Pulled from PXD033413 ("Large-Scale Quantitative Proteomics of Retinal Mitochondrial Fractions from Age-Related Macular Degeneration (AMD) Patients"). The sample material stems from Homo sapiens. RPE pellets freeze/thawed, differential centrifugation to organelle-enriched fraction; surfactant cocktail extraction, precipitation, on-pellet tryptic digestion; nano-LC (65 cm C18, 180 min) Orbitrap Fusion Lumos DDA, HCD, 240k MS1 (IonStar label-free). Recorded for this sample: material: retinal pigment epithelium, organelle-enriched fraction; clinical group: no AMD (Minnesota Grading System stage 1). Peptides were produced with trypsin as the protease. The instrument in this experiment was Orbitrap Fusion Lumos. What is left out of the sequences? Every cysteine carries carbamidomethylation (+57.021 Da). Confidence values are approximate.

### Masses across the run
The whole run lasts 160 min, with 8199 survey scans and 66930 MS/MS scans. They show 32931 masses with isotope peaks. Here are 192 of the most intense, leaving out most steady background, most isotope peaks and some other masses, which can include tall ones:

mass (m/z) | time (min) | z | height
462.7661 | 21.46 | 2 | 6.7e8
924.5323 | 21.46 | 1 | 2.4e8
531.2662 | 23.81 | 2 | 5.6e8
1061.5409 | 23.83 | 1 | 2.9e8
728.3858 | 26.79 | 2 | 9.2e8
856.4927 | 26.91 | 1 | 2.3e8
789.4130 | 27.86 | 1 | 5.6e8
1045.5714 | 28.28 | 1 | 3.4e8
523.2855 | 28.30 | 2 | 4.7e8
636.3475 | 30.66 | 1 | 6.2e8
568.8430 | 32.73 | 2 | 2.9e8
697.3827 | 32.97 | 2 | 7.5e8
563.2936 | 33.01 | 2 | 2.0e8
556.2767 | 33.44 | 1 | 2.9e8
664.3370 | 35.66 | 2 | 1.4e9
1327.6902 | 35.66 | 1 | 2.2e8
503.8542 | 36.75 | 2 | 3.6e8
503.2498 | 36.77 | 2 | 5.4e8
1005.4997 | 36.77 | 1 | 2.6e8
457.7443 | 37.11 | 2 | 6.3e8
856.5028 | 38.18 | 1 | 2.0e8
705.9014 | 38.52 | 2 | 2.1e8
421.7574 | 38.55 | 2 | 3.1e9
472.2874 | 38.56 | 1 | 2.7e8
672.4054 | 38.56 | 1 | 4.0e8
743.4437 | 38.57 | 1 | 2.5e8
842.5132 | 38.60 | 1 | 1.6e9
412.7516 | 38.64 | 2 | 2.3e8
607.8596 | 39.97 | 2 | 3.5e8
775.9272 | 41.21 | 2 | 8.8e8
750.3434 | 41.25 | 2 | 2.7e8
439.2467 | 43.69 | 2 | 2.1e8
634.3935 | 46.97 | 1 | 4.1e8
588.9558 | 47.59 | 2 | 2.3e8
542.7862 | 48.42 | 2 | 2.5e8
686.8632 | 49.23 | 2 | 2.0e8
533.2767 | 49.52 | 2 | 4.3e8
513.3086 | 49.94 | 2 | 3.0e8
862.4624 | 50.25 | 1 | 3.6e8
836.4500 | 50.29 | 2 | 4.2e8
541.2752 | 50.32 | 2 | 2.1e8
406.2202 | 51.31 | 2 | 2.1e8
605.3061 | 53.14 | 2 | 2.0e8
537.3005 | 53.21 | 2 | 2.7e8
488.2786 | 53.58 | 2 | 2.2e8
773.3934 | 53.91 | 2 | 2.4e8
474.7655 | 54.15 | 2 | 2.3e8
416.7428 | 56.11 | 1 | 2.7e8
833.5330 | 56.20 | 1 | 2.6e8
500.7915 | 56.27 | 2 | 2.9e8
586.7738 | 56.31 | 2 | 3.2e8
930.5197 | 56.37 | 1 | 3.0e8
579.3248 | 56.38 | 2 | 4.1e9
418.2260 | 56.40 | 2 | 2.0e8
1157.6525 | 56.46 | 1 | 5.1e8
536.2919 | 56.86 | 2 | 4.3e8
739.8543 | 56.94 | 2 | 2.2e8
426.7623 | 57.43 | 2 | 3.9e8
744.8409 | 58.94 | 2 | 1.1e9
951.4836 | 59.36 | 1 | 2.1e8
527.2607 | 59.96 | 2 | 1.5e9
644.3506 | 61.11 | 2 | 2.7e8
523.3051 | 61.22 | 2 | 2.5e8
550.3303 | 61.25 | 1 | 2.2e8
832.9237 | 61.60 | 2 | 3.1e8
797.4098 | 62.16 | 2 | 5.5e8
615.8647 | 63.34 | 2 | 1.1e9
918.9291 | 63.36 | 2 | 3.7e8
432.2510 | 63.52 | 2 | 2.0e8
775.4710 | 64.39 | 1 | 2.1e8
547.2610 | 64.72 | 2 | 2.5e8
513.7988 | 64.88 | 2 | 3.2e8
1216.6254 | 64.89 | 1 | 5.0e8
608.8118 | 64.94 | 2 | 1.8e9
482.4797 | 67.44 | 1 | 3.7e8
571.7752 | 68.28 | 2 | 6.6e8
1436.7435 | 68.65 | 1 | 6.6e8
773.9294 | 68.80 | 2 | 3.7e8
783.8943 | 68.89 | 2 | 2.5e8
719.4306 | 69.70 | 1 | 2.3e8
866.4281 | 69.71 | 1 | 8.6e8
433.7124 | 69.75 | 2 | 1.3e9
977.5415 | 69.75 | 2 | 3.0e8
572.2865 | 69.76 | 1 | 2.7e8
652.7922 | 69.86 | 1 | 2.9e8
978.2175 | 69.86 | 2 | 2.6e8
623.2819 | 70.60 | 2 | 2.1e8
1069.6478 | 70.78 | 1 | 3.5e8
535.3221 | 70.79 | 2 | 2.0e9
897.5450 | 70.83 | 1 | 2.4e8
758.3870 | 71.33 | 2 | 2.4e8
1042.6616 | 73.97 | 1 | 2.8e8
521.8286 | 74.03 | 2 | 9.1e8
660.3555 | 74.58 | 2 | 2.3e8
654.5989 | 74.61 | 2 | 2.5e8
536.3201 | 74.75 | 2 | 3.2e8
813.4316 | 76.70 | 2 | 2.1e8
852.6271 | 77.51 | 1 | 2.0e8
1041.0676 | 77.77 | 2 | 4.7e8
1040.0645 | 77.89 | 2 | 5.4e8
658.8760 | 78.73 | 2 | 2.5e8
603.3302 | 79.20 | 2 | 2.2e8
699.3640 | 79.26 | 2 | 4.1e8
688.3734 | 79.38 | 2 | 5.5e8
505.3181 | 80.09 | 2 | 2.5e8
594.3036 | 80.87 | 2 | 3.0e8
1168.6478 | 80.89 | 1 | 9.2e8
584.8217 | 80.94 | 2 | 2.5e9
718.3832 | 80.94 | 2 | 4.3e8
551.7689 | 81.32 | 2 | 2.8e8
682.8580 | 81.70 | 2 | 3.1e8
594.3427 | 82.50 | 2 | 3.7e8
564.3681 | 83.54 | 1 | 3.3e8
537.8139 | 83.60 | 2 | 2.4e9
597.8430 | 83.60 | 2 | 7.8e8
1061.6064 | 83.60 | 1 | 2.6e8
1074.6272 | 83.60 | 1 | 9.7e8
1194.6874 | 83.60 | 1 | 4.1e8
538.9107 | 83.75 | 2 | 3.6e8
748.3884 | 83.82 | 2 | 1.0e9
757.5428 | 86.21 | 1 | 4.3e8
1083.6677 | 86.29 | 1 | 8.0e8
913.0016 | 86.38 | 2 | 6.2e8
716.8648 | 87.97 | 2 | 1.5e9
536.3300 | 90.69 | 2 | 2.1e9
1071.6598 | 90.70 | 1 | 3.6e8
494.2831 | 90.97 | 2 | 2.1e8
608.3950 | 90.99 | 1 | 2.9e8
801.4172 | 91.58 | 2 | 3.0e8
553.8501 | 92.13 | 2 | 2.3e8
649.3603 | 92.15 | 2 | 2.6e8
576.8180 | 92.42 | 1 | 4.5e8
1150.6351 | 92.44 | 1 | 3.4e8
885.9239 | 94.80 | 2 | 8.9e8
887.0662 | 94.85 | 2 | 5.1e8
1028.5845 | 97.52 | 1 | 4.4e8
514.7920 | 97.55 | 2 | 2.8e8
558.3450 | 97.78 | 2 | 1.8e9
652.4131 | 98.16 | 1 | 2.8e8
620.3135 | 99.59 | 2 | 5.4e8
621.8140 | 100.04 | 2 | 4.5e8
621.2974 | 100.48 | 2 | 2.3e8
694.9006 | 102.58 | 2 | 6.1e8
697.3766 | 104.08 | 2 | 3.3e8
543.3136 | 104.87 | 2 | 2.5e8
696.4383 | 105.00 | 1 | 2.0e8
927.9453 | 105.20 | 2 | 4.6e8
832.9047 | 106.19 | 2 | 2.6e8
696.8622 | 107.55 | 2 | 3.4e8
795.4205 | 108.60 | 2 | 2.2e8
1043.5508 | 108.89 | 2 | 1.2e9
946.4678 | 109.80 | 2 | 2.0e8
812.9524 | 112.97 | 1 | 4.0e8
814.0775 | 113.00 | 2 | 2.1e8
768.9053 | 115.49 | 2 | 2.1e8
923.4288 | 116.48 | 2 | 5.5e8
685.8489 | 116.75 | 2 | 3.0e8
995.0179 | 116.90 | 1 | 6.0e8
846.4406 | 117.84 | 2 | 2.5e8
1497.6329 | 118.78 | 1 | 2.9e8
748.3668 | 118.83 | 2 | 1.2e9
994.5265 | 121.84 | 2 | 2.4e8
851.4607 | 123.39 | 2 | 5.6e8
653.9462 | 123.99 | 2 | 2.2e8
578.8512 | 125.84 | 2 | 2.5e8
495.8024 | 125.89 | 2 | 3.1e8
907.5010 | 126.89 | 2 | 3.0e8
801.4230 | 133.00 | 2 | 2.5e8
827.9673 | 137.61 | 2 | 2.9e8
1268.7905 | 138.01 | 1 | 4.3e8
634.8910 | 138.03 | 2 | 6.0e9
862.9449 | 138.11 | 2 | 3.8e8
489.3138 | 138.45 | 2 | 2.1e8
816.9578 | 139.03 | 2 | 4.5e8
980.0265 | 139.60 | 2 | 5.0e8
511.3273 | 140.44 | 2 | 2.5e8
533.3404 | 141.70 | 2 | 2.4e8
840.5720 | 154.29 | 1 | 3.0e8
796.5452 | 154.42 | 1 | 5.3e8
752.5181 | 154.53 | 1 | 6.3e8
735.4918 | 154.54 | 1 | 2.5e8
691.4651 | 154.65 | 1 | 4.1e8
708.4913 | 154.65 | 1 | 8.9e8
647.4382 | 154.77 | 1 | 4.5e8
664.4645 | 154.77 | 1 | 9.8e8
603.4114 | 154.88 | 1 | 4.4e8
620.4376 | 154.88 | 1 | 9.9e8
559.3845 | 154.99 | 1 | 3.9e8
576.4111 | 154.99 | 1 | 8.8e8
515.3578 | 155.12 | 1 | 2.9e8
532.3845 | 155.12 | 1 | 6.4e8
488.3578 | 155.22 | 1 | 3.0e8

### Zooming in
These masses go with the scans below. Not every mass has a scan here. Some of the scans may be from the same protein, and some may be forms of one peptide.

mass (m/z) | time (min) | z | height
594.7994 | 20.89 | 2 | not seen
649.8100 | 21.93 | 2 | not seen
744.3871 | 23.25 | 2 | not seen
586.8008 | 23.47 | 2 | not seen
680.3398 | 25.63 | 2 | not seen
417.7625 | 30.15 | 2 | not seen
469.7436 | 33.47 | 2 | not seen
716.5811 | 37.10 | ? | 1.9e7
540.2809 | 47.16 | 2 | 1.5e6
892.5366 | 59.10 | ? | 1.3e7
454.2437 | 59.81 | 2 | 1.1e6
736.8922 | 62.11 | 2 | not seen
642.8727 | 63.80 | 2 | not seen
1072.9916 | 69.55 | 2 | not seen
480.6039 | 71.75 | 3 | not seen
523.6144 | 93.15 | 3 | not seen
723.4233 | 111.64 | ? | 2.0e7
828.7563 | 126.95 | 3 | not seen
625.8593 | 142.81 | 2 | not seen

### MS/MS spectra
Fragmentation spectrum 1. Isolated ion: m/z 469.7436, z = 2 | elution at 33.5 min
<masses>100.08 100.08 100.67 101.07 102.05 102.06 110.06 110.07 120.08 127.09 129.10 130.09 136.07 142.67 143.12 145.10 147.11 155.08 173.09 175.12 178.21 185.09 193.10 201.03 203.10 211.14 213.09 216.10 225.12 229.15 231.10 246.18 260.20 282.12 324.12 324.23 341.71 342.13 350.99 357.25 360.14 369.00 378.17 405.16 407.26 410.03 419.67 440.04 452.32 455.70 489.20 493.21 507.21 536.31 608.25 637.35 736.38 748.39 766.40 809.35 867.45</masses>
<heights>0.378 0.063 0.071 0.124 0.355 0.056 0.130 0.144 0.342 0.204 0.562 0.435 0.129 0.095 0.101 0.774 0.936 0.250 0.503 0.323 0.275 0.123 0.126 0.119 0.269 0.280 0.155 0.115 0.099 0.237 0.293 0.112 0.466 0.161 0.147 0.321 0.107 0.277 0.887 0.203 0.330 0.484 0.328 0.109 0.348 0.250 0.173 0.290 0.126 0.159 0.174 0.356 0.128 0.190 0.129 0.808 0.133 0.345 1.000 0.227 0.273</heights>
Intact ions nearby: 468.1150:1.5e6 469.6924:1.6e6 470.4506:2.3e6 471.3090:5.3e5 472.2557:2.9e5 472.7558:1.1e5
Peptide candidates: {"ATETEFIK": "99%"}
Fragment assignments: 147.11 (y1), 260.20 (y2), 407.26 (y3), 536.31 (y4), 637.35 (y5), 766.40 (y6), 867.45 (y7), 173.09 (b2), 129.10 (y1-H2O), 130.09 (y1-NH3), 748.39 (y6-H2O), 155.08 (b2-H2O), 145.10 (a2), 342.13 (internal ETE-H2O), 360.14 (internal ETE), 378.17 (internal TEF), 507.21 (internal ETEF), 102.05 (imm(E)), 120.08 (imm(F))

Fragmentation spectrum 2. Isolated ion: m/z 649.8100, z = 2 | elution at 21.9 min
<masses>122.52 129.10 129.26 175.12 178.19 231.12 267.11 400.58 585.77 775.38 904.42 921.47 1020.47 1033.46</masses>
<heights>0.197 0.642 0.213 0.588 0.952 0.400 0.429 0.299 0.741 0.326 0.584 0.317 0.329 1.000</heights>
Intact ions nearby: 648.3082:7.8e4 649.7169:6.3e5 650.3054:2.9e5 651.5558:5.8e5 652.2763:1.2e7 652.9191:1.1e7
Peptide candidates: {"KHEETECPLR": "99%"}
Fragment assignments: 175.12 (y1), 775.38 (y6), 904.42 (y7), 1033.46 (y8), 585.77 (y9^2), 267.11 (internal HE)

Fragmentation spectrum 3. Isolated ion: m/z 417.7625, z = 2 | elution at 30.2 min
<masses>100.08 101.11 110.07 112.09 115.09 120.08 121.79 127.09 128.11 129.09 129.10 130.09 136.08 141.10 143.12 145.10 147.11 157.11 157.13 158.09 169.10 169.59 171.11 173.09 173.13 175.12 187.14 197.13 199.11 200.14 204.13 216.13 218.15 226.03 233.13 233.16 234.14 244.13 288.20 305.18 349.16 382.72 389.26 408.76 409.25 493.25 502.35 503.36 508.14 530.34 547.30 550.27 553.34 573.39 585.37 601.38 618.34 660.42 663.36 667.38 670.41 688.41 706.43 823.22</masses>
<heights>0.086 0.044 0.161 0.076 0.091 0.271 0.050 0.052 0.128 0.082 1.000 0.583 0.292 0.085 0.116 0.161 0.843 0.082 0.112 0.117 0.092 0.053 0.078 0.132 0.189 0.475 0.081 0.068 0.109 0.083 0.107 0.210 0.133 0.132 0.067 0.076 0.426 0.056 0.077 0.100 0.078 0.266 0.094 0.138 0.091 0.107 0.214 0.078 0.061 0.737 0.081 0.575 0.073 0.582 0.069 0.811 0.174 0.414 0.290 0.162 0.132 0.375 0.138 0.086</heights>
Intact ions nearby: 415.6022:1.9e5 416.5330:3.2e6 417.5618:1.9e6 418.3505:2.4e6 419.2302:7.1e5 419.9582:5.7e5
Peptide candidates: {"RFILASK": "55%", "anything else": "45%"}
Fragment assignments: 147.11 (y1), 234.14 (y2), 305.18 (y3), 530.34 (b4), 601.38 (b5), 688.41 (b6), 129.10 (y1-H2O), 130.09 (y1-NH3), 216.13 (y2-H2O), 670.41 (b6-H2O), 389.26 (a3), 502.35 (a4), 573.39 (a5), 660.42 (a6), 408.76 (precursor-H2O^2), 101.11 (imm(K)), 112.09 (imm(R-NH3)), 120.08 (imm(F))

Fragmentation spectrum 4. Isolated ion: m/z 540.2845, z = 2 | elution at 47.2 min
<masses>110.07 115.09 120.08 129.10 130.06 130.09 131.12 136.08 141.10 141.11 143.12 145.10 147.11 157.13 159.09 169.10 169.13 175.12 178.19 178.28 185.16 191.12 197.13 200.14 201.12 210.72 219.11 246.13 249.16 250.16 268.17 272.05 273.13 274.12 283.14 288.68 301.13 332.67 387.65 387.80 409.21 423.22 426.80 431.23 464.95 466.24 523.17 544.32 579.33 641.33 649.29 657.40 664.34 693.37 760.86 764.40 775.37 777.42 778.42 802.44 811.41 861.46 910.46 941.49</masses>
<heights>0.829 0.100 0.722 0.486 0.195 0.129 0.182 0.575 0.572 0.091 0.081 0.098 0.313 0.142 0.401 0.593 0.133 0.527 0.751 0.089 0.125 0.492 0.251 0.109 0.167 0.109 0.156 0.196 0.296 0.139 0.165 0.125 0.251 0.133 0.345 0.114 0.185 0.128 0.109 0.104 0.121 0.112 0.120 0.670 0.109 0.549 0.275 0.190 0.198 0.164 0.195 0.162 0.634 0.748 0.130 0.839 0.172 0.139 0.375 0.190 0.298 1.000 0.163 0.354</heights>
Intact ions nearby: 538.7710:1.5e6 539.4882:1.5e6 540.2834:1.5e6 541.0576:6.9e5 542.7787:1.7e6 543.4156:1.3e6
Peptide candidates: {"FAPANLGYAR": "99%"}
Fragment assignments: 175.12 (y1), 466.24 (y4), 579.33 (y5), 693.37 (y6), 764.40 (y7), 861.46 (y8), 431.23 (y8^2), 219.11 (b2), 191.12 (a2), 283.14 (internal PAN), 120.08 (imm(F)), 136.08 (imm(Y))

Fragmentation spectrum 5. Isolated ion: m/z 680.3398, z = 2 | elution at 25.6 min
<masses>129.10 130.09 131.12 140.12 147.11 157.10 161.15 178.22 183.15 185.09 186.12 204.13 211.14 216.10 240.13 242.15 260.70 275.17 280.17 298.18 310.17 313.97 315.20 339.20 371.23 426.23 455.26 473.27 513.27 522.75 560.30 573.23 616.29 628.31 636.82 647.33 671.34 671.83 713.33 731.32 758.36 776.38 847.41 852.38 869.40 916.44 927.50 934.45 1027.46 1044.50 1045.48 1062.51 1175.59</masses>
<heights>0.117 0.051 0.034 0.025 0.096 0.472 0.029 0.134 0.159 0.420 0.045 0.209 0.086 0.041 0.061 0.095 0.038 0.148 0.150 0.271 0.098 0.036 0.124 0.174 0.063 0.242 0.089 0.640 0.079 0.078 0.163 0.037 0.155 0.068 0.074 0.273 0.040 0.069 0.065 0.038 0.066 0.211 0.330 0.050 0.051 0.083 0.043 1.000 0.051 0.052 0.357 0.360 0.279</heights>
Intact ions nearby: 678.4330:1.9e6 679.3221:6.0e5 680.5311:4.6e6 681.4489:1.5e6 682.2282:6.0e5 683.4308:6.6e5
Peptide candidates: {"SPLQSAESSPTAGK": "99%"}
Fragment assignments: 147.11 (y1), 204.13 (y2), 275.17 (y3), 473.27 (y5), 560.30 (y6), 647.33 (y7), 776.38 (y8), 847.41 (y9), 934.45 (y10), 1062.51 (y11), 1175.59 (y12), 636.82 (y13^2), 185.09 (b2), 298.18 (b3), 426.23 (b4), 513.27 (b5), 129.10 (y1-H2O), 130.09 (y1-NH3), 186.12 (y2-H2O), 455.26 (y5-H2O), 758.36 (y8-H2O), 916.44 (y10-H2O), 1044.50 (y11-H2O), 1045.48 (y11-NH3), 522.75 (y11-H2O^2), 628.31 (y13-NH3^2), 280.17 (b3-H2O), 869.40 (b9-H2O), 157.10 (a2), 671.34 (precursor-H2O^2), 671.83 (precursor-NH3^2), 183.15 (internal PL-CO), 211.14 (internal PL), 216.10 (internal QS), 242.15 (internal LQ), 339.20 (internal PLQ)

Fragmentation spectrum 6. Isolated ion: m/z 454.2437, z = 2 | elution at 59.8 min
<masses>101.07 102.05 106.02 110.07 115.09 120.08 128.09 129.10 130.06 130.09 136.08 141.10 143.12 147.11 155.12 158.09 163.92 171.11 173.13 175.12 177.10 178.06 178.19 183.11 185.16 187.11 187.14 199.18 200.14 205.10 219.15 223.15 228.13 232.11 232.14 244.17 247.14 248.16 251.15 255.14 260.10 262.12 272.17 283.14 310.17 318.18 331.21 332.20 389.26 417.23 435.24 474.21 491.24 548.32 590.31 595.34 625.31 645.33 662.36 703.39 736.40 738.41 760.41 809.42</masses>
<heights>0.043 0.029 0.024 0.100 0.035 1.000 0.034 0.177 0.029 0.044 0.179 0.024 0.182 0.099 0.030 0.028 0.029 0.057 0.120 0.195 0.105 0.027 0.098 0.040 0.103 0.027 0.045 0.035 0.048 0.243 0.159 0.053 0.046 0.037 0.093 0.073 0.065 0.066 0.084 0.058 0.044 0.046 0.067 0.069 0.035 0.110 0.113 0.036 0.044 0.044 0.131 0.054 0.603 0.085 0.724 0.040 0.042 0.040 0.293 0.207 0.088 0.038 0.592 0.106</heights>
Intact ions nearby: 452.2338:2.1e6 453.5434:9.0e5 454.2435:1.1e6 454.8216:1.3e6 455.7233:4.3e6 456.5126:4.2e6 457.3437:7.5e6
Peptide candidates: {"FGLVCVGR": "99%"}
Fragment assignments: 175.12 (y1), 232.14 (y2), 331.21 (y3), 491.24 (y4), 590.31 (y5), 703.39 (y6), 760.41 (y7), 205.10 (b2), 318.18 (b3), 158.09 (y1-NH3), 474.21 (y4-NH3), 177.10 (a2), 143.12 (internal GL-CO), 171.11 (internal GL), 232.11 (internal VC-CO), 260.10 (internal VC), 120.08 (imm(F))

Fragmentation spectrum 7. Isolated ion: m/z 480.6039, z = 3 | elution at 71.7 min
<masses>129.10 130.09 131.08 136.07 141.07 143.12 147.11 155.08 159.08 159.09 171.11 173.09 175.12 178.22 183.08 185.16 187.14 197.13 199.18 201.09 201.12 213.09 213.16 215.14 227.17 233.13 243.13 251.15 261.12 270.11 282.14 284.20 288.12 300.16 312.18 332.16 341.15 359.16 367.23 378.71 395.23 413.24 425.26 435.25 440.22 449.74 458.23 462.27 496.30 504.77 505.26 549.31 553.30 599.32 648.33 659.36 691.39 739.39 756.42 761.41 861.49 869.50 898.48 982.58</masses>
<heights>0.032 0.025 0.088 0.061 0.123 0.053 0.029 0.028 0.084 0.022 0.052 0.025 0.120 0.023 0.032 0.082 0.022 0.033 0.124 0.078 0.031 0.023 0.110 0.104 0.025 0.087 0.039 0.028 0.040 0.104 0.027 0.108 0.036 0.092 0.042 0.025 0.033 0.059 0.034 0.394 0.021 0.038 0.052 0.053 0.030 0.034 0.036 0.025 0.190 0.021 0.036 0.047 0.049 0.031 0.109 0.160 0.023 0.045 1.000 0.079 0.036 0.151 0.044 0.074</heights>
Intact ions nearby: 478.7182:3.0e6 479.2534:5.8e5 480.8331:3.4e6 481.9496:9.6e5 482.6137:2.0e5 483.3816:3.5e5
Peptide candidates: {"GTEAVIIPYALHR": "99%"}
Fragment assignments: 175.12 (y1), 312.18 (y2), 425.26 (y3), 496.30 (y4), 659.36 (y5), 756.42 (y6), 378.71 (y6^2), 869.50 (y7), 435.25 (y7^2), 982.58 (y8), 159.08 (b2), 288.12 (b3), 359.16 (b4), 458.23 (b5), 739.39 (y6-NH3), 141.07 (b2-H2O), 270.11 (b3-H2O), 341.15 (b4-H2O), 440.22 (b5-H2O), 553.30 (b6-H2O), 131.08 (a2), 143.12 (internal AV-CO), 171.11 (internal AV), 173.09 (internal EA-CO), 183.08 (internal EA-H2O), 185.16 (internal VI-CO), 199.18 (internal II-CO), 201.09 (internal EA), 213.16 (internal VI), 227.17 (internal II), 233.13 (internal PY-CO), 251.15 (internal LH), 261.12 (internal PY), 282.14 (internal EAV-H2O), 284.20 (internal AVI), 300.16 (internal EAV), 332.16 (internal PYA), 413.24 (internal EAVI), 136.07 (imm(Y))

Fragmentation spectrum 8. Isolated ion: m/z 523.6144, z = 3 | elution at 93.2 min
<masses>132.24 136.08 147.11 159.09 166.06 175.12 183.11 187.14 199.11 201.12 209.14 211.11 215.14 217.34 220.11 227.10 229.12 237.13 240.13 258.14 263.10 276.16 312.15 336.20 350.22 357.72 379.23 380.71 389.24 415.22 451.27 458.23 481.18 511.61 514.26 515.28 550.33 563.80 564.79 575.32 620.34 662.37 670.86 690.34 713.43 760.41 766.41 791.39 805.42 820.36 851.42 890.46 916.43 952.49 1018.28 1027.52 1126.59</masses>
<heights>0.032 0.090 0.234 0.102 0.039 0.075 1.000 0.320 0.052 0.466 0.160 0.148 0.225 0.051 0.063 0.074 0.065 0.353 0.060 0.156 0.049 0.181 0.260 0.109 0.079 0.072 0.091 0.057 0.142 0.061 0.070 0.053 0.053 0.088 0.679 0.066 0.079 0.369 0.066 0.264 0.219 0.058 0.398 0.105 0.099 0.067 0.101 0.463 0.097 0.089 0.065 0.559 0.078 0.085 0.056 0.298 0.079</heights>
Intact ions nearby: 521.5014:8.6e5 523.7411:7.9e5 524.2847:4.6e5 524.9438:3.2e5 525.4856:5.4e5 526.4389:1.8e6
Peptide candidates: {"EVTLVHVTDWIEK": "99%"}
Fragment assignments: 147.11 (y1), 276.16 (y2), 389.24 (y3), 575.32 (y4), 690.34 (y5), 791.39 (y6), 890.46 (y7), 1027.52 (y8), 514.26 (y8^2), 1126.59 (y9), 563.80 (y9^2), 620.34 (y10^2), 670.86 (y11^2), 229.12 (b2), 258.14 (y2-H2O), 211.11 (b2-H2O), 312.15 (b3-H2O), 201.12 (a2), 187.14 (internal TL-CO), 209.14 (internal VH-CO), 215.14 (internal TL), 237.13 (internal VH), 336.20 (internal VHV), 350.22 (internal LVH), 159.09 (imm(W))

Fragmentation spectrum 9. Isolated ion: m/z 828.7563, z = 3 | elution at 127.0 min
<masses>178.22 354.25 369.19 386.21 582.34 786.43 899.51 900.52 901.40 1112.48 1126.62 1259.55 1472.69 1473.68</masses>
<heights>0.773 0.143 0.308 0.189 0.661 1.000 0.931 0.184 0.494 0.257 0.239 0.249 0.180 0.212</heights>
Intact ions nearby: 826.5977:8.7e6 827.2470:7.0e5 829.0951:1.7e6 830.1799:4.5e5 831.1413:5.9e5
Peptide candidates: {"VLNNHYCPGGFVNILGFPVPNR": "90%"}
Fragment assignments: 386.21 (y3), 582.34 (y5), 786.43 (y7), 899.51 (y8), 1126.62 (y10), 901.40 (b7), 1112.48 (b10), 1259.55 (b11), 1472.69 (b13), 369.19 (y3-NH3)

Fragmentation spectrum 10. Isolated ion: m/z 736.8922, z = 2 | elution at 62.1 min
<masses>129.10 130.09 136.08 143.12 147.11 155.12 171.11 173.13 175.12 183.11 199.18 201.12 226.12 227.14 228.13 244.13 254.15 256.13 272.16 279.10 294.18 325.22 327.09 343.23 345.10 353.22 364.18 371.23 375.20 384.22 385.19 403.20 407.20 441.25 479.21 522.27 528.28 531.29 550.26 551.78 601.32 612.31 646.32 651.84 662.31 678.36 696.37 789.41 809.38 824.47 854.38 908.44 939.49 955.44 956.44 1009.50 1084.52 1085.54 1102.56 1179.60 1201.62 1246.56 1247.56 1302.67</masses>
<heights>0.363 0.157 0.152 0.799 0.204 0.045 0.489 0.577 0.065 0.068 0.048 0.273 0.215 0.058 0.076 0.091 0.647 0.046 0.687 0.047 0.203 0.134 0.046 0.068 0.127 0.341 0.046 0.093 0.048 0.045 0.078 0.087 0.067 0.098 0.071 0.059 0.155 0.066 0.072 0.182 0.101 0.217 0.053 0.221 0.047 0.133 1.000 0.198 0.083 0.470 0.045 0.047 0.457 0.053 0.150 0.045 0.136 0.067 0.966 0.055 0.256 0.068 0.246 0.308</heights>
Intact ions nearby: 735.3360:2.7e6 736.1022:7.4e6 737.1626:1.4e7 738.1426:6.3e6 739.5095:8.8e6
Peptide candidates: {"AVTVYDKPASFFK": "99%"}
Fragment assignments: 147.11 (y1), 294.18 (y2), 441.25 (y3), 528.28 (y4), 696.37 (y6), 824.47 (y7), 939.49 (y8), 1102.56 (y9), 551.78 (y9^2), 1201.62 (y10), 601.32 (y10^2), 1302.67 (y11), 651.84 (y11^2), 171.11 (b2), 272.16 (b3), 371.23 (b4), 1179.60 (b11), 129.10 (y1-H2O), 130.09 (y1-NH3), 678.36 (y6-H2O), 254.15 (b3-H2O), 353.22 (b4-H2O), 143.12 (a2), 343.23 (a4), 173.13 (internal VT-CO), 183.11 (internal VT-H2O), 201.12 (internal VT), 244.13 (internal DK), 256.13 (internal PAS), 279.10 (internal YD), 364.18 (internal TVY), 384.22 (internal KPAS), 403.20 (internal PASF), 407.20 (internal YDK), 479.21 (internal TVYD), 550.26 (internal PASFF), 136.08 (imm(Y))

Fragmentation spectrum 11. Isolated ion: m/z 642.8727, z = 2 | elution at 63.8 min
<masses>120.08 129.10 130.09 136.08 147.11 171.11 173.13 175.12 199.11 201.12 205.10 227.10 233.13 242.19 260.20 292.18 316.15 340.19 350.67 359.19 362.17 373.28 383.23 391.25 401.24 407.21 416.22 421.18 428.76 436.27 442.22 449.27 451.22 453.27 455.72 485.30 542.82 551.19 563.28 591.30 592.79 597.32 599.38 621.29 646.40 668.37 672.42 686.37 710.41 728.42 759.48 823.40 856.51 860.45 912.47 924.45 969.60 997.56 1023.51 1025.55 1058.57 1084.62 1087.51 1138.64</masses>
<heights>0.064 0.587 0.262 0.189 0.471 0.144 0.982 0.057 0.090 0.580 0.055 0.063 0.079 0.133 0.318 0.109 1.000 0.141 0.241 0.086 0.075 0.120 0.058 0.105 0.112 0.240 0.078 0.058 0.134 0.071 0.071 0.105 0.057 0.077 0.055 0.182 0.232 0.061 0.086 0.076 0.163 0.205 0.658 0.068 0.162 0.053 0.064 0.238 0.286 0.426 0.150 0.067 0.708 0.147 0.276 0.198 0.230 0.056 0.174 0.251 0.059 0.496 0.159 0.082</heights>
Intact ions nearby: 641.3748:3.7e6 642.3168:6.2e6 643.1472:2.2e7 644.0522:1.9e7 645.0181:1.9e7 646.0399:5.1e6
Peptide candidates: {"SLDIKEPEILK": "99%"}
Fragment assignments: 147.11 (y1), 260.20 (y2), 373.28 (y3), 599.38 (y5), 728.42 (y6), 856.51 (y7), 428.76 (y7^2), 969.60 (y8), 485.30 (y8^2), 1084.62 (y9), 542.82 (y9^2), 201.12 (b2), 316.15 (b3), 686.37 (b6), 912.47 (b8), 1025.55 (b9), 1138.64 (b10), 129.10 (y1-H2O), 130.09 (y1-NH3), 242.19 (y2-H2O), 710.41 (y6-H2O), 668.37 (b6-H2O), 173.13 (a2), 199.11 (internal EP-CO), 227.10 (internal EP), 340.19 (internal PEI)

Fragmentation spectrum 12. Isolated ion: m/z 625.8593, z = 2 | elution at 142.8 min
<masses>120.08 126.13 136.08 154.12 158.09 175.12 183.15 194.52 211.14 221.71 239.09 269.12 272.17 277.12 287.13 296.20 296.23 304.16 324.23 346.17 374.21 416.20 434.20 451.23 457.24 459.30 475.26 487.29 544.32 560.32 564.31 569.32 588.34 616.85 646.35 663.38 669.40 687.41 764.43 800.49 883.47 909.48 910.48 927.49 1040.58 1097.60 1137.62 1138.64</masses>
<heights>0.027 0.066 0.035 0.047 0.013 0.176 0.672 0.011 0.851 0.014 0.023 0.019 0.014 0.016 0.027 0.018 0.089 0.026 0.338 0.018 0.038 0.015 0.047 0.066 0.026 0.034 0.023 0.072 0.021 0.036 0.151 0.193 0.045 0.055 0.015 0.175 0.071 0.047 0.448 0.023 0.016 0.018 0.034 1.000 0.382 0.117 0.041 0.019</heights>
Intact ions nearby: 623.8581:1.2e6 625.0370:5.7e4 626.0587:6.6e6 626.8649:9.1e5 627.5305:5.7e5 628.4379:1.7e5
Peptide candidates: {"LPLRMPDRPR": "80%", "anything else": "20%"}
Fragment assignments: 175.12 (y1), 272.17 (y2), 927.49 (y7), 1040.58 (y8), 1137.62 (y9), 569.32 (y9^2), 211.14 (b2), 324.23 (b3), 158.09 (y1-NH3), 909.48 (y7-H2O), 910.48 (y7-NH3), 560.32 (y9-H2O^2), 183.15 (a2), 296.23 (a3), 616.85 (precursor-H2O^2)

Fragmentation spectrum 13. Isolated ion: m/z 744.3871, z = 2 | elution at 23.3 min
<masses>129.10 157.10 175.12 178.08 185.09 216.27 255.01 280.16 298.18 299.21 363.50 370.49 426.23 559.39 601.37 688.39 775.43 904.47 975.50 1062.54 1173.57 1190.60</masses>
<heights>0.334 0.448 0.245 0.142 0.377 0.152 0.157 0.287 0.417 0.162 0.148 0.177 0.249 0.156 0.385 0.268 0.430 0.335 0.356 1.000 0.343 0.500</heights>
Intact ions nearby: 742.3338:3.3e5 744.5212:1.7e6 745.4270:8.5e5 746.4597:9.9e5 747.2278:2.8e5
Relative to scan 5, the neutral mass is about 128.09 Da heavier. Shared peaks include that scan's b2, b3 and b4. Moved by the same mass: that scan's y5 to 601.37 (y6 here), y6 to 688.39 (y7 here), y7 to 775.43 (y8 here), y8 to 904.47 (y9 here), y9 to 975.50 (y10 here).
Peptide candidates: {"SPLQSAESSPTAGKK": "99%"}
Fragment assignments: 601.37 (y6), 688.39 (y7), 775.43 (y8), 904.47 (y9), 975.50 (y10), 1062.54 (y11), 1190.60 (y12), 185.09 (b2), 298.18 (b3), 426.23 (b4), 129.10 (y1-H2O), 1173.57 (y12-NH3), 280.16 (b3-H2O), 157.10 (a2)

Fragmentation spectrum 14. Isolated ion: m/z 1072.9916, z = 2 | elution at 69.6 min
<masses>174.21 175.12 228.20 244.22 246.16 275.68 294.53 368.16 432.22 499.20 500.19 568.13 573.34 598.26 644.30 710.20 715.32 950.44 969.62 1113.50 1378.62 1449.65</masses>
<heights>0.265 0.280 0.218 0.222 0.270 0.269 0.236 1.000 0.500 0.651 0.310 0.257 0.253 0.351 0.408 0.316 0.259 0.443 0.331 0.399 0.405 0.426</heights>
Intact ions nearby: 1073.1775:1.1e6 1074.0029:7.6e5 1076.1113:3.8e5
Peptide candidates: {"(pyro)-QQQMVVAHQYSFAPDGEAR": "90%"}
Fragment assignments: 175.12 (y1), 246.16 (y2), 432.22 (y4), 644.30 (y6), 368.16 (b3), 499.20 (b4), 598.26 (b5)

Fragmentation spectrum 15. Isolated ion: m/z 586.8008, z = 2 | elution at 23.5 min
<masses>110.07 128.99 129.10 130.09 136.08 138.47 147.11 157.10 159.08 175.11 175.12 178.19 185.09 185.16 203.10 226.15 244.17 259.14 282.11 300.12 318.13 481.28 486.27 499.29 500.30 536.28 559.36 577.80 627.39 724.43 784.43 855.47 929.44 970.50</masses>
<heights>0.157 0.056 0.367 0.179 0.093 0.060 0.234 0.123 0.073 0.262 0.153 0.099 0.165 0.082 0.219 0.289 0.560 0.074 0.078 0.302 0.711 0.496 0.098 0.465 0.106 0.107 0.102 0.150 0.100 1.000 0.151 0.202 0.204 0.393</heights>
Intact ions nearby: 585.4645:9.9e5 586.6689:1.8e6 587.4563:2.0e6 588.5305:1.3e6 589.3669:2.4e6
Peptide candidates: {"TTDMPKPSAPK": "99%"}
Fragment assignments: 147.11 (y1), 244.17 (y2), 499.29 (y5), 724.43 (y7), 855.47 (y8), 970.50 (y9), 536.28 (y10^2), 203.10 (b2), 318.13 (b3), 929.44 (b9), 129.10 (y1-H2O), 130.09 (y1-NH3), 226.15 (y2-H2O), 481.28 (y5-H2O), 185.09 (b2-H2O), 300.12 (b3-H2O), 175.11 (a2), 577.80 (precursor-H2O^2), 159.08 (internal SA)

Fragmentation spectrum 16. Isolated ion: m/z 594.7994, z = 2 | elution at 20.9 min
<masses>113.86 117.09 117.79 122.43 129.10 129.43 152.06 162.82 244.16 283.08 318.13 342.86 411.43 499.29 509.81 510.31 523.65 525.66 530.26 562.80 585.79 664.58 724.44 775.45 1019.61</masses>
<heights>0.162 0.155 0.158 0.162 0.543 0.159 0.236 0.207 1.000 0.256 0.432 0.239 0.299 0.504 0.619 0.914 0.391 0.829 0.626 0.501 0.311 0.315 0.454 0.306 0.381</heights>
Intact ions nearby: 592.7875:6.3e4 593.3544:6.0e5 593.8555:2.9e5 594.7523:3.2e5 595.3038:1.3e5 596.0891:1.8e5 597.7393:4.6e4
Against scan 15, this peptide measures about 16.00 Da heavier. Recurring here: scan 15's b3, y2, y5 and y7.
Peptide candidates: {"TTDM(ox)PKPSAPK": "90%"}
Fragment assignments: 244.16 (y2), 499.29 (y5), 724.44 (y7), 318.13 (b3), 129.10 (y1-H2O), 562.80 (precursor-CH4SO^2), 585.79 (precursor-H2O^2)

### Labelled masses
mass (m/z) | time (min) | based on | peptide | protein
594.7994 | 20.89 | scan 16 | TTDM(ox)PKPSAPK | TEX2
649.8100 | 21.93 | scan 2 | KHEETECPLR | TRAFD1
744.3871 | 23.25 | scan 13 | SPLQSAESSPTAGKK | TEX2
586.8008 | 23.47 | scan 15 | TTDMPKPSAPK | TEX2
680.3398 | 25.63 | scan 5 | SPLQSAESSPTAGK | TEX2
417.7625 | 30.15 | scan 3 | RFILASK (uncertain) | TEX2, if the peptide is right
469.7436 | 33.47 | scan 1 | ATETEFIK | TEX2
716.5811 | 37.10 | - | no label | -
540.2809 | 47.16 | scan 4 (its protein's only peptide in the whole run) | FAPANLGYAR | TM7SF3 (rests on one peptide)
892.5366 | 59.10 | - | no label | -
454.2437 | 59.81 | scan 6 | FGLVCVGR | NMNAT3
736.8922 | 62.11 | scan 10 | AVTVYDKPASFFK | ALG1 (or a close relative)
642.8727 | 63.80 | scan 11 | SLDIKEPEILK | TEX2
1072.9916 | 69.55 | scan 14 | (pyro)-QQQMVVAHQYSFAPDGEAR | TNS3
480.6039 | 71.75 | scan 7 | GTEAVIIPYALHR | CYP4V2
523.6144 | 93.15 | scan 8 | EVTLVHVTDWIEK | TEX2
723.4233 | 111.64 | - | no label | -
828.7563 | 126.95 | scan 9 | VLNNHYCPGGFVNILGFPVPNR | RHBDD1
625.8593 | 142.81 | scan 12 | LPLRMPDRPR (uncertain) | ITGA3, if the peptide is right

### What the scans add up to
- Scans 1, 5, 8, 11, 13, 15 and 16: 6 peptides of Testis-expressed protein 2 (TEX2, Q8IWB9). These scans cover residues 12-22, 538-548, 794-808, 1003-1010 and 1068-1080 of its 1127 residues. Scan 3 may belong here too.